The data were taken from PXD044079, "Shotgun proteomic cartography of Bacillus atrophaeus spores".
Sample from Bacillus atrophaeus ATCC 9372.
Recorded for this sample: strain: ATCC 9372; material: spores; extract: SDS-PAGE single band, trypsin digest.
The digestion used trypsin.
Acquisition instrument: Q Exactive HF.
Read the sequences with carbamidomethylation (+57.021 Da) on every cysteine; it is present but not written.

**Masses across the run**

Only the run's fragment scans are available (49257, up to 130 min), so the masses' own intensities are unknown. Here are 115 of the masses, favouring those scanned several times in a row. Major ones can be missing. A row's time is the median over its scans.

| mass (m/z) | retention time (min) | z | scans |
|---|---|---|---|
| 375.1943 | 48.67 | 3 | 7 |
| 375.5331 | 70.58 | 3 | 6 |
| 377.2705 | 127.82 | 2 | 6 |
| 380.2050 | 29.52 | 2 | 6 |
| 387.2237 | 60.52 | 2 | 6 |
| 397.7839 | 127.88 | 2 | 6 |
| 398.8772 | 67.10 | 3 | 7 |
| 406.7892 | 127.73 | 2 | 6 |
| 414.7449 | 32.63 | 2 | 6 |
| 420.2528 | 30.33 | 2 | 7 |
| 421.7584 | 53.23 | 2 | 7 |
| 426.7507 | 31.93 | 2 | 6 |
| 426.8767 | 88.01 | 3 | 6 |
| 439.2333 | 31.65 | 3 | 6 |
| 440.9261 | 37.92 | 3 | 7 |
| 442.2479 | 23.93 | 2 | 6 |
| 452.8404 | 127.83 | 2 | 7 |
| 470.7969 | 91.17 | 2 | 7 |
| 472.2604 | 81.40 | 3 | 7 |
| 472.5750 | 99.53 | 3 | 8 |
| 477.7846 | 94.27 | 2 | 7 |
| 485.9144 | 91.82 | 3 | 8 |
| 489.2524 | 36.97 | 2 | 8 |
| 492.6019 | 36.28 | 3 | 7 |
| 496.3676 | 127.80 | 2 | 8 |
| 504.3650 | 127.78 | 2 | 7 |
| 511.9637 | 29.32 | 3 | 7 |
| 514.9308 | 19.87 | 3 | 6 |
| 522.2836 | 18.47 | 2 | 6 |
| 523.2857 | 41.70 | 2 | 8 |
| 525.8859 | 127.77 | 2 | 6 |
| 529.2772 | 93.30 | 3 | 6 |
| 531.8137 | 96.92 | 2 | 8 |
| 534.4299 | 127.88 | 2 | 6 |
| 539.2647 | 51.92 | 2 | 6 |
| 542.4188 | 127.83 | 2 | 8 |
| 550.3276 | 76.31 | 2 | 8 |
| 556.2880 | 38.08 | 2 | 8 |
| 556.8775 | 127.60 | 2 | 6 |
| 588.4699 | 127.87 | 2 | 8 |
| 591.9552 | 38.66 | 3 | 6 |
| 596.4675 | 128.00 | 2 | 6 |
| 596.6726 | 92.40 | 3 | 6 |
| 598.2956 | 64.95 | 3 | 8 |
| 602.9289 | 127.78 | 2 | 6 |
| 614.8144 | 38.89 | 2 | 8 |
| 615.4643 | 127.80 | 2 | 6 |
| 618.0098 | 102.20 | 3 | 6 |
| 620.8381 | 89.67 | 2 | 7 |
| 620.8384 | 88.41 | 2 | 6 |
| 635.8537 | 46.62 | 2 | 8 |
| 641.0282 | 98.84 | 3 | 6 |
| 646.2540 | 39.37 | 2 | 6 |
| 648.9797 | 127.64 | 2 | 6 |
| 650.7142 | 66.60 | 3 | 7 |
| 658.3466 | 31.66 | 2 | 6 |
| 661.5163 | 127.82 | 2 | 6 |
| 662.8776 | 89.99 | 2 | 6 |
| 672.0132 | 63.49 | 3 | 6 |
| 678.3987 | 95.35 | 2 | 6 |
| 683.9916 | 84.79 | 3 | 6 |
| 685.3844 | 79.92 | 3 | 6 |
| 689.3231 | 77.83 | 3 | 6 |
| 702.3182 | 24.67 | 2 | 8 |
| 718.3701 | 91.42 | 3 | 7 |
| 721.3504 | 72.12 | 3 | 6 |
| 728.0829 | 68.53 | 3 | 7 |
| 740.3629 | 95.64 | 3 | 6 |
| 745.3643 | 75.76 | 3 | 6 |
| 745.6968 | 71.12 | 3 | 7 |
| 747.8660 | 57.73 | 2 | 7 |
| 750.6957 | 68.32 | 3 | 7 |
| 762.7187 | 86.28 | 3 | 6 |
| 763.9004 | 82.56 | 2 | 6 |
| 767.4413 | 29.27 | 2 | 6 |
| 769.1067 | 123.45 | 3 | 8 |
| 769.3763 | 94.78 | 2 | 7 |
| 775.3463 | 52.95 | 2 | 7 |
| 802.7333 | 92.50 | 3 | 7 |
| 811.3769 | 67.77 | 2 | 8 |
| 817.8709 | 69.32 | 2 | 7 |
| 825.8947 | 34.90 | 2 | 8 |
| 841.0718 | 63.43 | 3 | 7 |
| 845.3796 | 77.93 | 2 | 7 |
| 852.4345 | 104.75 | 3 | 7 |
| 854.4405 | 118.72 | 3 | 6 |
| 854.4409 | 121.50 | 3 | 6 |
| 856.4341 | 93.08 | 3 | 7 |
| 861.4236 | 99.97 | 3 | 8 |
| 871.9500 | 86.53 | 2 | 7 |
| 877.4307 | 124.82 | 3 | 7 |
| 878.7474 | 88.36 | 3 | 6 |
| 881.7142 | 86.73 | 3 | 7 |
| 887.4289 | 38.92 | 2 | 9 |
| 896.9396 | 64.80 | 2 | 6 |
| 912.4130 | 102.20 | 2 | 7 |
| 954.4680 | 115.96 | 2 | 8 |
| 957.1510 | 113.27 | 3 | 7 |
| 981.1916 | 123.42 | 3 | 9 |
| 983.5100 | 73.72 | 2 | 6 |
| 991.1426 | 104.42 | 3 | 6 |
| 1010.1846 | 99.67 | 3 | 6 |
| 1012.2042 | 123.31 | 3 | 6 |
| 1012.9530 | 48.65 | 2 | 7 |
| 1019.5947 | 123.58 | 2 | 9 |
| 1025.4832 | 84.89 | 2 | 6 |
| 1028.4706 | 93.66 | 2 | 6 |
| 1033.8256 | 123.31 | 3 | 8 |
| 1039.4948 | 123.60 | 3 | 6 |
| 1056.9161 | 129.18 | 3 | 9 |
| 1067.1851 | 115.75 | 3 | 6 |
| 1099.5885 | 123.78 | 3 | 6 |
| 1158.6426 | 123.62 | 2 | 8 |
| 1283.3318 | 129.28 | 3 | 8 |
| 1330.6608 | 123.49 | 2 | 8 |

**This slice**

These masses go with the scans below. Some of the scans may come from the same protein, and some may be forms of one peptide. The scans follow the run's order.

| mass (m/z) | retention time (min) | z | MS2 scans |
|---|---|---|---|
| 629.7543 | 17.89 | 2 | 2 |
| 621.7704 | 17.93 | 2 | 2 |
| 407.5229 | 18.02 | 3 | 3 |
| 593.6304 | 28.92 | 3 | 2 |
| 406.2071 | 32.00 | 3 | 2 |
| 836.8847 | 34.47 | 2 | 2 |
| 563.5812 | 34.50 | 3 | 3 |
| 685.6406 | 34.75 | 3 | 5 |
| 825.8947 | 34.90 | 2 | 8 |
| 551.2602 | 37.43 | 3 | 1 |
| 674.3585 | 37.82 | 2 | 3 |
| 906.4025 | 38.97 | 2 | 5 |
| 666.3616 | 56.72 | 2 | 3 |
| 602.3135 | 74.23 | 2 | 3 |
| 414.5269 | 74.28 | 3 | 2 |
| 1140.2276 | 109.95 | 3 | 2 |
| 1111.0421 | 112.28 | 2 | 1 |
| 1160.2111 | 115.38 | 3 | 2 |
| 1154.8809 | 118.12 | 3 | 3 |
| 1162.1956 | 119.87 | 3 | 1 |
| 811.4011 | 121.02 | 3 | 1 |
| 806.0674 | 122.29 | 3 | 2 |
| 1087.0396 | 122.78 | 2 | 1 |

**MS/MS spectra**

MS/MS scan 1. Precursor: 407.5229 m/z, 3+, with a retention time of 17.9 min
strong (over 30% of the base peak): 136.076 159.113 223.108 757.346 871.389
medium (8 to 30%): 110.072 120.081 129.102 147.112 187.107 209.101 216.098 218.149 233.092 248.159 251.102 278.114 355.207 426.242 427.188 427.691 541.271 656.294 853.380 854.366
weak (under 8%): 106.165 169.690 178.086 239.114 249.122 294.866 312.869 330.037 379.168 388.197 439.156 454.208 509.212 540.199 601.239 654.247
Peptide matches:
#1 VSYNTDDAHAK: 0.99
From: Oligopeptide ABC transporter (Binding lipoprotein) (BATR1942_03350, A0ABM5LUU7)
What each peak is:
223.108: internal-SY-CO
136.076: Y immonium
757.346: y7
871.389: y8
159.113: a2
541.271: y5
110.072: H immonium
129.102: y1-H2O
656.294: y6
187.107: b2
251.102: internal-SY
355.207: y3
426.242: y4
854.366: y8-NH3
278.114: internal-YN
233.092: internal-SY-H2O
218.149: y2
147.112: y1
427.188: y8-H2O++
209.101: internal-AH
216.098: internal-NT
853.380: y8-H2O
439.156: internal-DDAH
509.212: y9-NH3++

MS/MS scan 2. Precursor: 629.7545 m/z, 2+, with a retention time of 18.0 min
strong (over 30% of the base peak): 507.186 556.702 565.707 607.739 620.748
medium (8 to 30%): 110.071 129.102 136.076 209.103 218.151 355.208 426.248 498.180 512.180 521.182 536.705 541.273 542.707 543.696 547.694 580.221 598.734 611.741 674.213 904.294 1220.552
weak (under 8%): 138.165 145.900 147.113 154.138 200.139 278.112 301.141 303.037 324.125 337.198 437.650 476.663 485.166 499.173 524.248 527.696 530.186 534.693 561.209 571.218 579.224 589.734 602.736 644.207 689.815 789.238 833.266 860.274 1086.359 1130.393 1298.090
Compared with scan 1, this peptide measures about 37.95 Da heavier. Shared peaks include scan 1's y1, y2, y3, y4 and y5.
Peptide matches:
#1 VSYNTDDAHAK with a calcium ion in place of two protons (+37.947 Da); the site is not settled: 0.90
From: Oligopeptide ABC transporter (Binding lipoprotein) (BATR1942_03350, A0ABM5LUU7)
What each peak is:
620.748: precursor-H2O++
556.702: b10++
521.182: b9++
426.248: y4
512.180: b9-H2O++
355.208: y3
110.071: H immonium
209.103: internal-AH
580.221: y10++
218.151: y2
904.294: b8
129.102: y1-H2O
136.076: Y immonium
536.705: y9++
547.694: b10-H2O++
541.273: y5
833.266: b7
147.113: y1
524.248: y5-NH3
527.696: y9-H2O++
571.218: y10-H2O++
337.198: y3-H2O
200.139: y2-H2O
278.112: internal-YN

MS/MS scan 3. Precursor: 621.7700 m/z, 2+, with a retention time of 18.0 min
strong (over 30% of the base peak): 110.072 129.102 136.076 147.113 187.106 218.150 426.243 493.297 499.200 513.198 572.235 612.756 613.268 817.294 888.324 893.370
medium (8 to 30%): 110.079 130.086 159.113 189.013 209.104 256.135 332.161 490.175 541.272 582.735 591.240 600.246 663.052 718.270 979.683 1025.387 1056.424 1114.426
Against scan 1, this peptide measures about 21.98 Da heavier. Shared peaks include that scan's b2, y1, y2, y4 and y5. Shifted by that mass: scan 1's y8 to 893.370.
Peptide matches:
#1 VSYNTDDAHAK plus a sodium ion in place of a proton (+21.982 Da), site not determined: 0.90
From: Oligopeptide ABC transporter (Binding lipoprotein) (BATR1942_03350, A0ABM5LUU7)
What each peak is:
110.072: H immonium
218.150: y2
136.076: Y immonium
817.294: b7
129.102: y1-H2O
888.324: b8
572.235: y10++
513.198: b9++
147.113: y1
893.370: y8
187.106: b2
426.243: y4
612.756: precursor-H2O++
1025.387: b9
130.086: y1-NH3
332.161: b3-H2O
159.113: a2
1056.424: y9
541.272: y5
209.104: internal-AH

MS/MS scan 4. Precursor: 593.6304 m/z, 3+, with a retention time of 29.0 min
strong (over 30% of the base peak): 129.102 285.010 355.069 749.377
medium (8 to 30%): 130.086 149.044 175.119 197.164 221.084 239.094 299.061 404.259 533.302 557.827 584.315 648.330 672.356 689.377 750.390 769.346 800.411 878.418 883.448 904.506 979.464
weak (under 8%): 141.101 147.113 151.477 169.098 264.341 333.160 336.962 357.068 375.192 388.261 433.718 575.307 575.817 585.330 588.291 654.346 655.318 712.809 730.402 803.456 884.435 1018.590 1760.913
Peptide matches:
#1 KLLDDSQTETDETKR: 0.99
From: Oligopeptide ABC transporter (Binding lipoprotein) (BATR1942_03350, A0ABM5LUU7)
What each peak is:
749.377: y6
979.464: y8
878.418: y7
533.302: y4
648.330: y5
800.411: b7
769.346: y13++
175.119: y1
672.356: b6
404.259: y3
883.448: b8-H2O
884.435: b8-NH3
375.192: y6++
585.330: b5
712.809: y12++
654.346: b6-H2O

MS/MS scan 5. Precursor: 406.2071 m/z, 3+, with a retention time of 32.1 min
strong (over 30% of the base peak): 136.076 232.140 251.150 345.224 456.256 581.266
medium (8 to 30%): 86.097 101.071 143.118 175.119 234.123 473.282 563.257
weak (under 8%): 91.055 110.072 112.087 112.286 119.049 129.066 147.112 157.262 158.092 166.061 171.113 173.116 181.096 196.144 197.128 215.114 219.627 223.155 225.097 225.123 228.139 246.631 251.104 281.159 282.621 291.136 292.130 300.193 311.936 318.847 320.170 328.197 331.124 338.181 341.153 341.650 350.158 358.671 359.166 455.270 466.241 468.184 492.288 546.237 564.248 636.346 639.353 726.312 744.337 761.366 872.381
Peptide matches:
#1 LHSQDYQIGR: 0.99
From: Oligopeptide ABC transporter (Binding lipoprotein) (BATR1942_03350, A0ABM5LUU7)
What each peak is:
136.076: Y immonium
345.224: y3
581.266: b5
251.150: b2
456.256: y4-NH3
232.140: y2
473.282: y4
175.119: y1
86.097: L/I immonium
143.118: internal-IG-CO
101.071: Q immonium
563.257: b5-H2O
338.181: b3
455.270: y4-H2O
110.072: H immonium
158.092: y1-NH3
215.114: y2-NH3
468.184: internal-HSQD
291.136: b5++
466.241: b4
328.197: y3-NH3
171.113: internal-IG
223.155: a2
225.097: internal-HS
173.116: y3++
320.170: b3-H2O
636.346: y5
331.124: internal-SQD
872.381: b7
112.087: R-NH3 immonium
282.621: b5-NH3++
726.312: b6-H2O
292.130: internal-YQ

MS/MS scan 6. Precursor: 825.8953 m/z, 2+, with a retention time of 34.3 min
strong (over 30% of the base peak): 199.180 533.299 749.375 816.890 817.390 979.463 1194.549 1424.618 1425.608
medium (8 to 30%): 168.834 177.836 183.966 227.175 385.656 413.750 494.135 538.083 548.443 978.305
Compared with scan 4, the neutral mass is about 128.09 Da lighter. Recurring here: scan 4's y4, y6 and y8.
Peptide matches:
#1 LLDDSQTETDETKR: 0.90
From: Oligopeptide ABC transporter (Binding lipoprotein) (BATR1942_03350, A0ABM5LUU7)
What each peak is:
979.463: y8
1424.618: y12
1194.549: y10
199.180: a2
533.299: y4
749.375: y6
817.390: precursor-NH3++
816.890: precursor-H2O++
227.175: b2

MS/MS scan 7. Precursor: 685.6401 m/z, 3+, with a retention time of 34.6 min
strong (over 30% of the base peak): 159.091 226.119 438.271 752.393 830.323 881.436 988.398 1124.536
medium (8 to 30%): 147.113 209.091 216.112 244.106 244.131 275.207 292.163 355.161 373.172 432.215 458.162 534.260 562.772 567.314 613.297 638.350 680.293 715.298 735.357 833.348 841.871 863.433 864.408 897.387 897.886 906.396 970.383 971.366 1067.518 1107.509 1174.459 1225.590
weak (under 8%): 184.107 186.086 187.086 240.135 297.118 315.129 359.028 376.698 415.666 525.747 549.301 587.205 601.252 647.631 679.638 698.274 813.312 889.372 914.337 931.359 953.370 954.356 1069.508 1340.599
Peptide matches:
#1 DKEGGNNDTGWENAEYKK: 0.99
From: Oligopeptide ABC transporter (Binding lipoprotein) (BATR1942_03350, A0ABM5LUU7)
What each peak is:
159.091: W immonium
881.436: y7
752.393: y6
1124.536: y9
226.119: b2-H2O
988.398: b10
438.271: y3
830.323: b8
1067.518: y8
638.350: y5
1225.590: y10
244.131: b2
841.871: y15++
906.396: y16++
373.172: b3
292.163: internal-YK
275.207: y2
567.314: y4
897.886: y16-NH3++
355.161: b3-H2O
971.366: b10-NH3
147.113: y1
613.297: y10++
897.387: y16-H2O++
863.433: y7-H2O
1174.459: b11
562.772: y9++
432.215: y7-H2O++
715.298: b7
864.408: y7-NH3
970.383: b10-H2O
216.112: internal-GW-CO
534.260: y8++
244.106: internal-GW
735.357: y6-NH3
833.348: y15-NH3++
1107.509: y9-NH3
525.747: y8-NH3++
415.666: b8++
549.301: y4-H2O
315.129: internal-ENA
698.274: b7-NH3
813.312: b8-NH3
679.638: precursor-H2O+++
1340.599: y11
186.086: internal-NA
914.337: b9-NH3
376.698: y6++
601.252: b6
297.118: internal-ENA-H2O
187.086: b3++

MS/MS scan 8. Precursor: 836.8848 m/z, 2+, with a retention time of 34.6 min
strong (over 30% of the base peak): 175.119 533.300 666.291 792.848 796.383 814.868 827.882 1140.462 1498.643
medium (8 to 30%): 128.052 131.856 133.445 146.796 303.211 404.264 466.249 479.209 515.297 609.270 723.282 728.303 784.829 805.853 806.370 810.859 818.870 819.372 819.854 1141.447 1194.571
Peptide matches:
#1 LLDDSQTETDETKR plus a sodium ion in place of a proton (+21.982 Da), site not determined: 0.40
From: Oligopeptide ABC transporter (Binding lipoprotein) (BATR1942_03350, A0ABM5LUU7), if the peptide is right
What each peak is:
175.119: y1
827.882: precursor-H2O++
1498.643: b13
533.300: y4
1140.462: b10
479.209: b4
404.264: y3
515.297: y4-H2O
1194.571: y10
303.211: y2

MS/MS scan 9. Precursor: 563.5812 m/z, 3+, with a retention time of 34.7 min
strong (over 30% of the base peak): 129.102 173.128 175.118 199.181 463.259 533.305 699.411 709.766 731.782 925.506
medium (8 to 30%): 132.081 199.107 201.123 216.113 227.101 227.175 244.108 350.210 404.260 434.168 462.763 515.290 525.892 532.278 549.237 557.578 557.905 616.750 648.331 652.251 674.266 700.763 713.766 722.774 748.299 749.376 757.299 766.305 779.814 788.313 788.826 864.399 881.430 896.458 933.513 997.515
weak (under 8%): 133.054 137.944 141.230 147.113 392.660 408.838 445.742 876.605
Compared with scan 6, the neutral mass is about 37.95 Da heavier. Shared peaks include that scan's b2, y4 and y6.
Peptide matches:
#1 LLDDSQTETDETKR plus a calcium ion in place of two protons (+37.947 Da), site not determined: 0.90
From: Oligopeptide ABC transporter (Binding lipoprotein) (BATR1942_03350, A0ABM5LUU7)
What each peak is:
199.181: a2
731.782: y12++
175.118: y1
533.305: y4
722.774: y12-H2O++
788.313: y13++
674.266: y11++
779.814: y13-NH3++
227.175: b2
557.905: precursor-NH3+++
648.331: y5
404.260: y3
749.376: y6
557.578: precursor-H2O+++
515.290: y4-H2O
616.750: y10++

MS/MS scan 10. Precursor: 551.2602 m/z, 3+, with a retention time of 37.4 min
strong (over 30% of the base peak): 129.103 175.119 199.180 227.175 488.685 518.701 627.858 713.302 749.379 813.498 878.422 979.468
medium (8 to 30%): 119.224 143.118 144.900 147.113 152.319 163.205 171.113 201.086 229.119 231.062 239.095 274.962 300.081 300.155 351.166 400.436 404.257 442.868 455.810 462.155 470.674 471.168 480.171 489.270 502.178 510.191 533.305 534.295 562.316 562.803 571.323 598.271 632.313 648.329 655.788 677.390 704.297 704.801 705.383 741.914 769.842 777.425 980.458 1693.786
Against scan 6, this peptide measures about 0.98 Da heavier. Recurring here: scan 6's b2, y4, y6 and y8.
Peptide matches:
#1 LLDDSQ[Deamidated]TETDETKR: 0.95
From: Oligopeptide ABC transporter (Binding lipoprotein) (BATR1942_03350, A0ABM5LUU7)
What each peak is:
199.180: a2
979.468: y8
749.379: y6
175.119: y1
713.302: y12++
878.422: y7
227.175: b2
655.788: y11++
533.305: y4
769.842: y13++
648.329: y5
598.271: y10++
704.297: y12-H2O++
404.257: y3

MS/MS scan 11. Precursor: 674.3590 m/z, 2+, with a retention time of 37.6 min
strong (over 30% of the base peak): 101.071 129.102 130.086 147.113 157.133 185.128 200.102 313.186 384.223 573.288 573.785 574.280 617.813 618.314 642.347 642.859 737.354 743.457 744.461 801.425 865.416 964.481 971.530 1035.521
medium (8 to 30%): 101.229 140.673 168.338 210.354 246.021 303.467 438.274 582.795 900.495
Peptide matches:
#1 IAQAVQEM[Oxidation]WKK: 0.99
From: Oligopeptide ABC transporter (Binding lipoprotein) (BATR1942_03350, A0ABM5LUU7)
What each peak is:
101.071: Q immonium
865.416: y6
964.481: y7
1035.521: y8
573.785: y9-NH3++
313.186: b3
185.128: b2
384.223: b4
971.530: y8-CH4SO
573.288: y9-H2O++
157.133: a2
129.102: y1-H2O
618.314: y10++ M+1
617.813: y10++
147.113: y1
801.425: y6-CH4SO
200.102: internal-AQ
737.354: y5
130.086: y1-NH3
900.495: y7-CH4SO

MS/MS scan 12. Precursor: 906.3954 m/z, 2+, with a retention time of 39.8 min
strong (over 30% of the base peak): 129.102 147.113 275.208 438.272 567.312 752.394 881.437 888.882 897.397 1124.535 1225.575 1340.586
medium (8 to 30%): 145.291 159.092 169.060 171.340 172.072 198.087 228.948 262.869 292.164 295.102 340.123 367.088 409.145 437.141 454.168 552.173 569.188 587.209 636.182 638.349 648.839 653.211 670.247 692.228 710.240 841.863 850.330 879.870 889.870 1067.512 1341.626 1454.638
Compared with scan 7, the neutral mass is about 243.12 Da lighter. Recurring here: that scan's y5, y6, y7, y8, y9, y10, y11 and y15++. Shifted by that mass: scan 7's b8 to 587.209 (b6 here).
Peptide matches:
#1 EGGNNDTGWENAEYKK: 0.99
From: Oligopeptide ABC transporter (Binding lipoprotein) (BATR1942_03350, A0ABM5LUU7)
What each peak is:
1124.535: y9
1225.575: y10
897.397: precursor-H2O++
752.394: y6
438.272: y3
129.102: y1-H2O
881.437: y7
1340.586: y11
567.312: y4
275.208: y2
147.113: y1
292.164: internal-YK
1067.512: y8
670.247: b7-H2O
454.168: b5-H2O
638.349: y5
569.188: b6-H2O
1454.638: y12
169.060: b2-H2O
340.123: b4-H2O
841.863: y15++
159.092: W immonium
172.072: internal-GN
587.209: b6

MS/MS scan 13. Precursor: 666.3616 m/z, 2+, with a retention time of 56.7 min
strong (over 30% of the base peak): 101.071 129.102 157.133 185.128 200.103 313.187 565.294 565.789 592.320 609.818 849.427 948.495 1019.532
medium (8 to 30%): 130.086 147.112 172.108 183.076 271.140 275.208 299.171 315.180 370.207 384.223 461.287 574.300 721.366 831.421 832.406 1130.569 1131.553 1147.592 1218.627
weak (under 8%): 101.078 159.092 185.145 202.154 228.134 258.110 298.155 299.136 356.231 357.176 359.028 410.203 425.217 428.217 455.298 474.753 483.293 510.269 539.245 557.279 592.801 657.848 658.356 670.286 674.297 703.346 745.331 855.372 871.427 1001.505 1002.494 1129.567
Relative to scan 11, the neutral mass is about 15.99 Da lighter. Recurring here: scan 11's b2, b3, b4 and y1. Shifted by that mass, divided by the ion's charge: scan 11's y5 to 721.366, y6 to 849.427, y7 to 948.495, y8 to 1019.532, y10++ to 609.818.
Peptide matches:
#1 IAQAVQEMWKK: 0.99
From: Oligopeptide ABC transporter (Binding lipoprotein) (BATR1942_03350, A0ABM5LUU7)
What each peak is:
1019.532: y8
565.789: y9-NH3++
948.495: y7
101.071: Q immonium
849.427: y6
313.187: b3
565.294: y9-H2O++
185.128: b2
609.818: y10++
157.133: a2
200.103: internal-AQ
129.102: y1-H2O
384.223: b4
461.287: y3
147.112: y1
574.300: y9++
275.208: y2
1147.592: y9
721.366: y5
1130.569: y9-NH3
271.140: internal-AQA
1218.627: y10
832.406: y6-NH3
130.086: y1-NH3
315.180: internal-WK
172.108: internal-AQ-CO
831.421: y6-H2O
370.207: internal-AQAV
299.171: internal-QAV
159.092: W immonium
483.293: b5
510.269: y8++
356.231: a4
258.110: internal-QE
474.753: y7++
455.298: a5
657.848: precursor-NH3++
871.427: b8
228.134: internal-VQ
357.176: internal-VQE
425.217: y6++

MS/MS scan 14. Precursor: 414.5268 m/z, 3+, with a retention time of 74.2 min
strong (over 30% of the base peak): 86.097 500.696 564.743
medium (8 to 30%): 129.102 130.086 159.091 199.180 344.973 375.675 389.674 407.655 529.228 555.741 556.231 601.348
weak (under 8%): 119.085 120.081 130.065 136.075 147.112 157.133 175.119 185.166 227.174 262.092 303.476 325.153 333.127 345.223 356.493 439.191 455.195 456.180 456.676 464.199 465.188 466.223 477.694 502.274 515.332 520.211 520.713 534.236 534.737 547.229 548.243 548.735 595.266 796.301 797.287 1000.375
Peptide matches:
#1 IAQAVQEMWK with a calcium ion in place of two protons (+37.947 Da) (unlocalised): 0.35
From: Oligopeptide ABC transporter (Binding lipoprotein) (BATR1942_03350, A0ABM5LUU7), if the peptide is right
What each peak is:
86.097: L/I immonium
564.743: y9++
129.102: y1-H2O
159.091: W immonium
555.741: y9-H2O++
556.231: y9-NH3++
130.086: y1-NH3
529.228: y8++
157.133: a2
465.188: y7++
147.112: y1
456.676: y7-NH3++
520.713: y8-NH3++
520.211: y8-H2O++

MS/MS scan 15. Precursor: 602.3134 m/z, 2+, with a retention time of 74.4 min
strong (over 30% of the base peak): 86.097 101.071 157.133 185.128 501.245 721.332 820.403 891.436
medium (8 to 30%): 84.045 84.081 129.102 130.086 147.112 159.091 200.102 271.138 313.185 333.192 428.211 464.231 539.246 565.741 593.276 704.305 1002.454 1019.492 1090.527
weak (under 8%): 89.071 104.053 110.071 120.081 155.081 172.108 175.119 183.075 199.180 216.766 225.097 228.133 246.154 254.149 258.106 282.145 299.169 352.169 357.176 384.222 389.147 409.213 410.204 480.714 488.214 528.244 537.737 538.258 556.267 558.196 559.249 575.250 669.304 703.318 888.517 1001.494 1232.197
Relative to scan 13, the neutral mass is about 128.10 Da lighter. Recurring here: scan 13's b2, b3, b4 and y1. Shifted by that mass: that scan's y3 to 333.192 (y2 here), y5 to 593.276 (y4 here), y6 to 721.332 (y5 here), y7 to 820.403 (y6 here), y8 to 891.436 (y7 here).
Peptide matches:
#1 IAQAVQEMWK: 0.99
From: Oligopeptide ABC transporter (Binding lipoprotein) (BATR1942_03350, A0ABM5LUU7)
What each peak is:
86.097: L/I immonium
891.436: y7
101.071: Q immonium
501.245: y8-H2O++
157.133: a2
820.403: y6
185.128: b2
721.332: y5
200.102: internal-AQ
333.192: y2
313.185: b3
1090.527: y9
147.112: y1
593.276: y4
84.045: E-H2O immonium
1019.492: y8
1002.454: y8-NH3
464.231: y3
704.305: y5-NH3
129.102: y1-H2O
130.086: y1-NH3
84.081: K-NH3 immonium
428.211: internal-AVQE
271.138: internal-AQA
159.091: W immonium
384.222: b4
258.106: internal-QE
299.169: internal-QAV
357.176: internal-VQE
389.147: internal-QEM
172.108: internal-AQ-CO
703.318: y5-H2O
228.133: internal-VQ
488.214: internal-VQEM
104.053: M immonium
1001.494: y8-H2O
352.169: y5-H2O++

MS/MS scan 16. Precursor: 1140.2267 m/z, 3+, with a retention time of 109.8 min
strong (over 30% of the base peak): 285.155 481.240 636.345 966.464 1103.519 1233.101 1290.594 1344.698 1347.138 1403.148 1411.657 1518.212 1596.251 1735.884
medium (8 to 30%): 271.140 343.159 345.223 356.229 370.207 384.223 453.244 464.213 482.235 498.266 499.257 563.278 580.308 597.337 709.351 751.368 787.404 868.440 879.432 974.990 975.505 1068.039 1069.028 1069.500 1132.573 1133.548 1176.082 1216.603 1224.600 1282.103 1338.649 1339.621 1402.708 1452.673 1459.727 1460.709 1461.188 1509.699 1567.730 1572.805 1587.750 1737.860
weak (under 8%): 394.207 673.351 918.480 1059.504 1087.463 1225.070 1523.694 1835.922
Peptide matches:
#1 NLGVNVELDNSEWNVYIDKLHSQDYQIGR: 0.99
From: Oligopeptide ABC transporter (Binding lipoprotein) (BATR1942_03350, A0ABM5LUU7)
What each peak is:
285.155: b3
1411.657: y23++
1518.212: y25++
636.345: y5
1103.519: y9
1347.138: y22++
1290.594: y21++
966.464: y8
1233.101: y20++
1344.698: y11
1403.148: y23-NH3++
481.240: b5-NH3
1735.884: y14
1596.251: y27++
384.223: b4
1461.188: y24++
580.308: b6-NH3
1216.603: y10
1459.727: y12
597.337: b6
1509.699: y25-NH3++
271.140: internal-GVN
1068.039: y17++
356.229: a4
868.440: y14++
1338.649: y22-NH3++
1572.805: y13
498.266: b5
709.351: b7-NH3
1132.573: y18++
1176.082: y19++
1282.103: y21-NH3++
343.159: internal-NVE
879.432: y7
1224.600: y20-NH3++
1587.750: y27-NH3++
974.990: y16++
370.207: internal-GVNV
751.368: y6
1452.673: b13-H2O
1567.730: b14-NH3
345.223: y3
1059.504: y17-NH3++

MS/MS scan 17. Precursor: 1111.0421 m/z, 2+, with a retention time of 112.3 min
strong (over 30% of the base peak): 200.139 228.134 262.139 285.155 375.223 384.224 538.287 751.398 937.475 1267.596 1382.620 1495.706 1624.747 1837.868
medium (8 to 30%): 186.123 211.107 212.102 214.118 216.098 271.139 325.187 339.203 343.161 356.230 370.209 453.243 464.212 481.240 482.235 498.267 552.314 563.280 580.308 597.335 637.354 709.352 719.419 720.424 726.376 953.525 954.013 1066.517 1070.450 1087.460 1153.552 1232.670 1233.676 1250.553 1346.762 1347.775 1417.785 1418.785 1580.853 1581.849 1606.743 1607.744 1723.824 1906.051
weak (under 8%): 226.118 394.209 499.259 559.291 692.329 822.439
Against scan 16, this peptide measures about 1197.59 Da lighter. Shared peaks include that scan's b3, b4, b5 and b6. Moved by the same mass: scan 16's y12 to 262.139 (y2 here), y13 to 375.223 (y3 here), y14 to 538.287 (y4 here).
Peptide matches:
#1 NLGVNVELDNSEWNVYIDK: 0.99
From: Oligopeptide ABC transporter (Binding lipoprotein) (BATR1942_03350, A0ABM5LUU7)
What each peak is:
228.134: b2
538.287: y4
285.155: b3
1624.747: y13
1495.706: y12
1382.620: y11
262.139: y2
200.139: a2
1837.868: y15
375.223: y3
937.475: y7
1267.596: y10
751.398: y6
384.224: b4
580.308: b6-NH3
597.335: b6
481.240: b5-NH3
271.139: internal-GVN
214.118: internal-VN
1723.824: y14
637.354: y5
1153.552: y9
498.267: b5
709.352: b7-NH3
1607.744: y13-H2O M+1
356.230: a4
1066.517: y8
1606.743: y13-H2O
186.123: internal-VN-CO
343.161: internal-NVE
211.107: b2-NH3
726.376: b7
370.209: internal-GVNV
822.439: b8-NH3

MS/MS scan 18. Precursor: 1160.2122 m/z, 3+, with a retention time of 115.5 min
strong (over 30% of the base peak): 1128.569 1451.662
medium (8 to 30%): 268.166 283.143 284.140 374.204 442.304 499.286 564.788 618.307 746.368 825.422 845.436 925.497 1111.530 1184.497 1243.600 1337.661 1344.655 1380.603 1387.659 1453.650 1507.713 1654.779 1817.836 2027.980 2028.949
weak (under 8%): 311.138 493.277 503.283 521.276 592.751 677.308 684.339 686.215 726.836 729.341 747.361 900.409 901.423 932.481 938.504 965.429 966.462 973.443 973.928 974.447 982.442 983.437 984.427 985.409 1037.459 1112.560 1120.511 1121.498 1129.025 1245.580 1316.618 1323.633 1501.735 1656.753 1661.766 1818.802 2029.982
Peptide matches:
#1 KAEGIFM[Oxidation]DEM[Oxidation]PVAPIYFYTDPWVQDENLK: 0.99
From: Oligopeptide ABC transporter (Binding lipoprotein) (BATR1942_03350, A0ABM5LUU7)
What each peak is:
1128.569: y9
1451.662: b13
1184.497: b10
1344.655: y11
1243.600: y10
1387.659: b13-CH4SO
1507.713: y12
746.368: y6
374.204: internal-PIY
1654.779: y13
2027.980: y16
1817.836: y14
845.436: y7
1380.603: b12
499.286: b5
618.307: y5
1111.530: y9-NH3
564.788: y9++
268.166: internal-PVA
283.143: internal-YF-CO
284.140: internal-PW
1037.459: b9
311.138: internal-YF
729.341: y6-NH3
1316.618: b12-CH4SO
900.409: y14-H2O++
503.283: y4
592.751: b10++
521.276: internal-PIYF
684.339: internal-PIYFY

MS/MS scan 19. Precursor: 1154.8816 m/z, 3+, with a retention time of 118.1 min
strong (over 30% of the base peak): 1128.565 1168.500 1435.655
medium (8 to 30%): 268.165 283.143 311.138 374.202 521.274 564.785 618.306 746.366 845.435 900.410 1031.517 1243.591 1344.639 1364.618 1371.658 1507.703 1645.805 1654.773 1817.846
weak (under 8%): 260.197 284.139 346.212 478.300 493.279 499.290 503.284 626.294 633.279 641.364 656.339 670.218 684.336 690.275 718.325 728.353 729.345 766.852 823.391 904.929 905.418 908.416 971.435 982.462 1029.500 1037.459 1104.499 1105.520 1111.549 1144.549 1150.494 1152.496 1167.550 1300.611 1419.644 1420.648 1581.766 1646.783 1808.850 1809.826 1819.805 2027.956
Relative to scan 18, this peptide measures about 15.99 Da lighter. Shared peaks include that scan's y9, y9++, y10, y11, y12, y13, y14 and y16. Moved by the same mass: scan 18's b10 to 1168.500, b12 to 1364.618, b13 to 1435.655.
Peptide matches:
#1 KAEGIFM[Oxidation]DEMPVAPIYFYTDPWVQDENLK: 0.99
From: Oligopeptide ABC transporter (Binding lipoprotein) (BATR1942_03350, A0ABM5LUU7)
What each peak is:
1128.565: y9
1435.655: b13
1168.500: b10
1344.639: y11
1243.591: y10
746.366: y6
1507.703: y12
845.435: y7
1654.773: y13
1364.618: b12
268.165: internal-PVA
618.306: y5
1371.658: b13-CH4SO
564.785: y9++
283.143: internal-YF-CO
311.138: internal-YF
900.410: y14-H2O++
1645.805: b15
521.274: internal-PIYF
1817.846: y14
1031.517: y8
284.139: internal-PW
729.345: y6-NH3
503.284: y4
1037.459: b9
766.852: b14++
1111.549: y9-NH3
2027.956: y16
499.290: b5
718.325: b13++
1104.499: b10-CH4SO
684.336: internal-PIYFY
728.353: y6-H2O
626.294: internal-PWVQD
633.279: b11++
478.300: internal-PVAPI
1808.850: b16
908.416: b8
904.929: b16++
641.364: internal-PVAPIY
260.197: y2
1150.494: b10-H2O

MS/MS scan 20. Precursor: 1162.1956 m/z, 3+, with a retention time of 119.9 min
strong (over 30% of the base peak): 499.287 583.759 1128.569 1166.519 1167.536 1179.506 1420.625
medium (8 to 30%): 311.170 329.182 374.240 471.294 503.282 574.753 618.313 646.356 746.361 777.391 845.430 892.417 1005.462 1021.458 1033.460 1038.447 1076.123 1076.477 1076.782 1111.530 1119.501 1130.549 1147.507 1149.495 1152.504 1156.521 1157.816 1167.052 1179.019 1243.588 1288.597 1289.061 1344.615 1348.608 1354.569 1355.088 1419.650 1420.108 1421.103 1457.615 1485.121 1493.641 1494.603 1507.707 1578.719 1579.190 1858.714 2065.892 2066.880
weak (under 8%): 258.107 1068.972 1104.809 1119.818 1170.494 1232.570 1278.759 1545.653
Compared with scan 18, this peptide measures about 5.95 Da heavier. Recurring here: that scan's b5, y4, y5, y6, y7 and y9.
Peptide matches:
#1 KAEGIFMDEMPVAPIYFYTDPWVQDENLK, carrying a calcium ion in place of two protons (+37.947 Da) at an undetermined site: 0.90
From: Oligopeptide ABC transporter (Binding lipoprotein) (BATR1942_03350, A0ABM5LUU7)
What each peak is:
1128.569: y9
499.287: b5
1152.504: b10
1179.019: b20++
1167.052: y19++
1156.521: precursor-NH3+++
503.282: y4
646.356: b6
471.294: a5
1419.650: b13
892.417: b8
2066.880: y16 M+1
329.182: b3
1493.641: y24++
1033.460: y16++
618.313: y5
777.391: b7
1021.458: b9
746.361: y6
1420.108: y23++
374.240: y3
2065.892: y16
1111.530: y9-NH3
1348.608: b12
845.430: y7
1119.501: y28+++
1288.597: y21-NH3++
1578.719: y26++
311.170: b3-H2O
1485.121: y24-NH3++
258.107: internal-AEG
1068.972: y17++
1232.570: y20++
1170.494: b20-NH3++
1545.653: y12

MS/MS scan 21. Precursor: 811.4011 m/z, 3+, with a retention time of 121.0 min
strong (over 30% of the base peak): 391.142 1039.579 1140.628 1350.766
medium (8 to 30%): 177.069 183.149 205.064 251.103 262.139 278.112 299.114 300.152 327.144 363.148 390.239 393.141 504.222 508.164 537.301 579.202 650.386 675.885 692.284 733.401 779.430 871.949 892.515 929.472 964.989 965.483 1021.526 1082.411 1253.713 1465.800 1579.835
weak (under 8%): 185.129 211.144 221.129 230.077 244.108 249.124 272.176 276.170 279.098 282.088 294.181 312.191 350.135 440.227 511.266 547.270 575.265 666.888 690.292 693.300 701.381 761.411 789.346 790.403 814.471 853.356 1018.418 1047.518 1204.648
Peptide matches:
#1 M[Oxidation]GWLADYNDPITFLELFKDK: 0.99
From: Oligopeptide ABC transporter (Binding lipoprotein) (BATR1942_03350, A0ABM5LUU7)
What each peak is:
391.142: b3
1350.766: y11
1140.628: y9
1039.579: y8
779.430: y6
393.141: internal-DYN
892.515: y7
965.483: y16++ M+1
327.144: b3-CH4SO
205.064: b2
537.301: y4
650.386: y5
675.885: y11++
183.149: internal-PI-CO
363.148: a3
964.989: y16++
1082.411: b9
262.139: y2
1465.800: y12
1021.526: y17++
504.222: b4
251.103: internal-DY-CO
929.472: y15++
390.239: y3
1579.835: y13
1253.713: y10
508.164: internal-DYND
871.949: y14++
300.152: internal-LAD
177.069: a2
733.401: y12++
278.112: internal-YN
294.181: internal-PIT-H2O
312.191: internal-PIT
575.265: b5
511.266: b5-CH4SO
690.292: b6
230.077: internal-ND
279.098: internal-DY
211.144: internal-PI
185.129: internal-LA
276.170: internal-FK
440.227: b4-CH4SO
701.381: internal-PITFLE
547.270: a5
853.356: b7
244.108: internal-GW
761.411: y6-H2O
249.124: internal-TF
221.129: internal-TF-CO
350.135: internal-ADY
666.888: y11-H2O++

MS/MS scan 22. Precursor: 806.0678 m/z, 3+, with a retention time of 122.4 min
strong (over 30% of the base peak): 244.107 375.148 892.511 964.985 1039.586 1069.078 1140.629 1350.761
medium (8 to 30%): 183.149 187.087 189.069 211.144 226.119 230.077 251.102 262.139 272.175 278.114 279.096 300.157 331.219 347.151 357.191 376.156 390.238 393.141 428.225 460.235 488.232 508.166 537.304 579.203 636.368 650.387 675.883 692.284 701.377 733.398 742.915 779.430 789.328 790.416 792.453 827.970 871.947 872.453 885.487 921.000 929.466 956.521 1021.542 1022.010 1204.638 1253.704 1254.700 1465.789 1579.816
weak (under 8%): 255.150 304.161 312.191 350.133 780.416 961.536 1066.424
Relative to scan 21, the neutral mass is about 16.00 Da lighter. Shared peaks include that scan's y11++, y12, y12++, y13, y14++, y15++, y16++ and y17++. Shifted by that mass: scan 21's b2 to 189.069, b3 to 375.148, b4 to 488.232, b9 to 1066.424.
Peptide matches:
#1 MGWLADYNDPITFLELFKDK: 0.99
From: Oligopeptide ABC transporter (Binding lipoprotein) (BATR1942_03350, A0ABM5LUU7)
What each peak is:
1350.761: y11
375.148: b3
1140.629: y9
244.107: internal-GW
964.985: y16++
1039.586: y8
892.511: y7
675.883: y11++
779.430: y6
537.304: y4
1465.789: y12
650.387: y5
393.141: internal-DYN
488.232: b4
390.238: y3
251.102: internal-DY-CO
872.453: y14++ M+1
183.149: internal-PI-CO
262.139: y2
1021.542: y17++
929.466: y15++
189.069: b2
460.235: a4
871.947: y14++
357.191: internal-GWL
790.416: y13++
508.166: internal-DYND
279.096: internal-DY
211.144: internal-PI
300.157: internal-LAD
1579.816: y13
1254.700: y10 M+1
1253.704: y10
733.398: y12++
278.114: internal-YN
347.151: a3
230.077: internal-ND
312.191: internal-PIT
350.133: internal-ADY
1066.424: b9

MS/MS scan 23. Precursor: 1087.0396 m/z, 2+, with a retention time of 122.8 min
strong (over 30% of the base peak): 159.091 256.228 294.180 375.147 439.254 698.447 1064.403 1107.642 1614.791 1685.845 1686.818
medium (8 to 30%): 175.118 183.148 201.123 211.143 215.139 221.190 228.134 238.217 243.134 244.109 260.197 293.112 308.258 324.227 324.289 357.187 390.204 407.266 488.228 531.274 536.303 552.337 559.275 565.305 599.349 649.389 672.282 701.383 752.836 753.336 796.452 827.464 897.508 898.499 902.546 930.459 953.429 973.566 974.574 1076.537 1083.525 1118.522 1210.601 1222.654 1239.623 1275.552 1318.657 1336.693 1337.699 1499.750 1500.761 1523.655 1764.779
Against scan 22, this peptide measures about 243.12 Da lighter. The peaks in common include scan 22's b3 and b4. Moved by the same mass: scan 22's y4 to 294.180 (y2 here), y5 to 407.266 (y3 here), y6 to 536.303 (y4 here), y7 to 649.389 (y5 here), y8 to 796.452 (y6 here).
Peptide matches:
#1 MGWLADYNDPITFLELFK: 0.99
From: Oligopeptide ABC transporter (Binding lipoprotein) (BATR1942_03350, A0ABM5LUU7)
What each peak is:
1107.642: y9
159.091: W immonium
375.147: b3
294.180: y2
1685.845: y14
1614.791: y13
897.508: y7
1500.761: y12 M+1
1337.699: y11 M+1
1222.654: y10
407.266: y3
488.228: b4
796.452: y6
1336.693: y11
1499.750: y12
536.303: y4
649.389: y5
701.383: internal-PITFLE
211.143: internal-PI
183.148: internal-PI-CO
531.274: a5
215.139: internal-IT
243.134: internal-LE
244.109: internal-GW
390.204: internal-FLE
559.275: b5

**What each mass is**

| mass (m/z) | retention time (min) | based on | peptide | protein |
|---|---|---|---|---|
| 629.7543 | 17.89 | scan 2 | VSYNTDDAHAK + a calcium ion in place of two protons (+37.947 Da) (site open) | Oligopeptide ABC transporter (Binding lipoprotein) (A0ABM5LUU7) |
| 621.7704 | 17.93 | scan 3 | VSYNTDDAHAK with a sodium ion in place of a proton (+21.982 Da) (unlocalised) | Oligopeptide ABC transporter (Binding lipoprotein) (A0ABM5LUU7) |
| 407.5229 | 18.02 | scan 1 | VSYNTDDAHAK | Oligopeptide ABC transporter (Binding lipoprotein) (A0ABM5LUU7) |
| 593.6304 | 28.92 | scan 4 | KLLDDSQTETDETKR | Oligopeptide ABC transporter (Binding lipoprotein) (A0ABM5LUU7) |
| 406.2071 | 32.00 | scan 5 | LHSQDYQIGR | Oligopeptide ABC transporter (Binding lipoprotein) (A0ABM5LUU7) |
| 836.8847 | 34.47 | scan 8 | LLDDSQTETDETKR and a sodium ion in place of a proton (+21.982 Da), position not fixed by the fragments (only a guess) | Oligopeptide ABC transporter (Binding lipoprotein) (A0ABM5LUU7), if the peptide is right |
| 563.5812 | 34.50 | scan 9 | LLDDSQTETDETKR, carrying a calcium ion in place of two protons (+37.947 Da) at an undetermined site | Oligopeptide ABC transporter (Binding lipoprotein) (A0ABM5LUU7) |
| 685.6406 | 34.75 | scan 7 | DKEGGNNDTGWENAEYKK | Oligopeptide ABC transporter (Binding lipoprotein) (A0ABM5LUU7) |
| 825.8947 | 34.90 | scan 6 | LLDDSQTETDETKR | Oligopeptide ABC transporter (Binding lipoprotein) (A0ABM5LUU7) |
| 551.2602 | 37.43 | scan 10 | LLDDSQ[Deamidated]TETDETKR | Oligopeptide ABC transporter (Binding lipoprotein) (A0ABM5LUU7) |
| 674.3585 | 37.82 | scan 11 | IAQAVQEM[Oxidation]WKK | Oligopeptide ABC transporter (Binding lipoprotein) (A0ABM5LUU7) |
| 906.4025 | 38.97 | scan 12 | EGGNNDTGWENAEYKK | Oligopeptide ABC transporter (Binding lipoprotein) (A0ABM5LUU7) |
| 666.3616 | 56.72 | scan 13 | IAQAVQEMWKK | Oligopeptide ABC transporter (Binding lipoprotein) (A0ABM5LUU7) |
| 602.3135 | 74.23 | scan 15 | IAQAVQEMWK | Oligopeptide ABC transporter (Binding lipoprotein) (A0ABM5LUU7) |
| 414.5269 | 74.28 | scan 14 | IAQAVQEMWK, carrying a calcium ion in place of two protons (+37.947 Da) at an undetermined site (only a guess) | Oligopeptide ABC transporter (Binding lipoprotein) (A0ABM5LUU7), if the peptide is right |
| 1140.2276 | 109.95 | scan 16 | NLGVNVELDNSEWNVYIDKLHSQDYQIGR | Oligopeptide ABC transporter (Binding lipoprotein) (A0ABM5LUU7) |
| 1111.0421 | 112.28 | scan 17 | NLGVNVELDNSEWNVYIDK | Oligopeptide ABC transporter (Binding lipoprotein) (A0ABM5LUU7) |
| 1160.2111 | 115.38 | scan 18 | KAEGIFM[Oxidation]DEM[Oxidation]PVAPIYFYTDPWVQDENLK | Oligopeptide ABC transporter (Binding lipoprotein) (A0ABM5LUU7) |
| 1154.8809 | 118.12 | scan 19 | KAEGIFM[Oxidation]DEMPVAPIYFYTDPWVQDENLK | Oligopeptide ABC transporter (Binding lipoprotein) (A0ABM5LUU7) |
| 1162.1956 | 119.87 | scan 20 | KAEGIFMDEMPVAPIYFYTDPWVQDENLK with a calcium ion in place of two protons (+37.947 Da); the site is not settled | Oligopeptide ABC transporter (Binding lipoprotein) (A0ABM5LUU7) |
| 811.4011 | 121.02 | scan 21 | M[Oxidation]GWLADYNDPITFLELFKDK | Oligopeptide ABC transporter (Binding lipoprotein) (A0ABM5LUU7) |
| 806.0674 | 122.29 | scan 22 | MGWLADYNDPITFLELFKDK | Oligopeptide ABC transporter (Binding lipoprotein) (A0ABM5LUU7) |
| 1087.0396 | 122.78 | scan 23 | MGWLADYNDPITFLELFK | Oligopeptide ABC transporter (Binding lipoprotein) (A0ABM5LUU7) |

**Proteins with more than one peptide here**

- Scans 1, 2, 3, 4, 5, 6, 7, 9, 10, 11, 12, 13, 15, 16, 17, 18, 19, 20, 21, 22 and 23: 13 peptides of Oligopeptide ABC transporter (Binding lipoprotein) (BATR1942_03350, A0ABM5LUU7). These scans cover residues 393-493 and 499-527 of its 545 residues. Scans 8 and 14 may belong here too.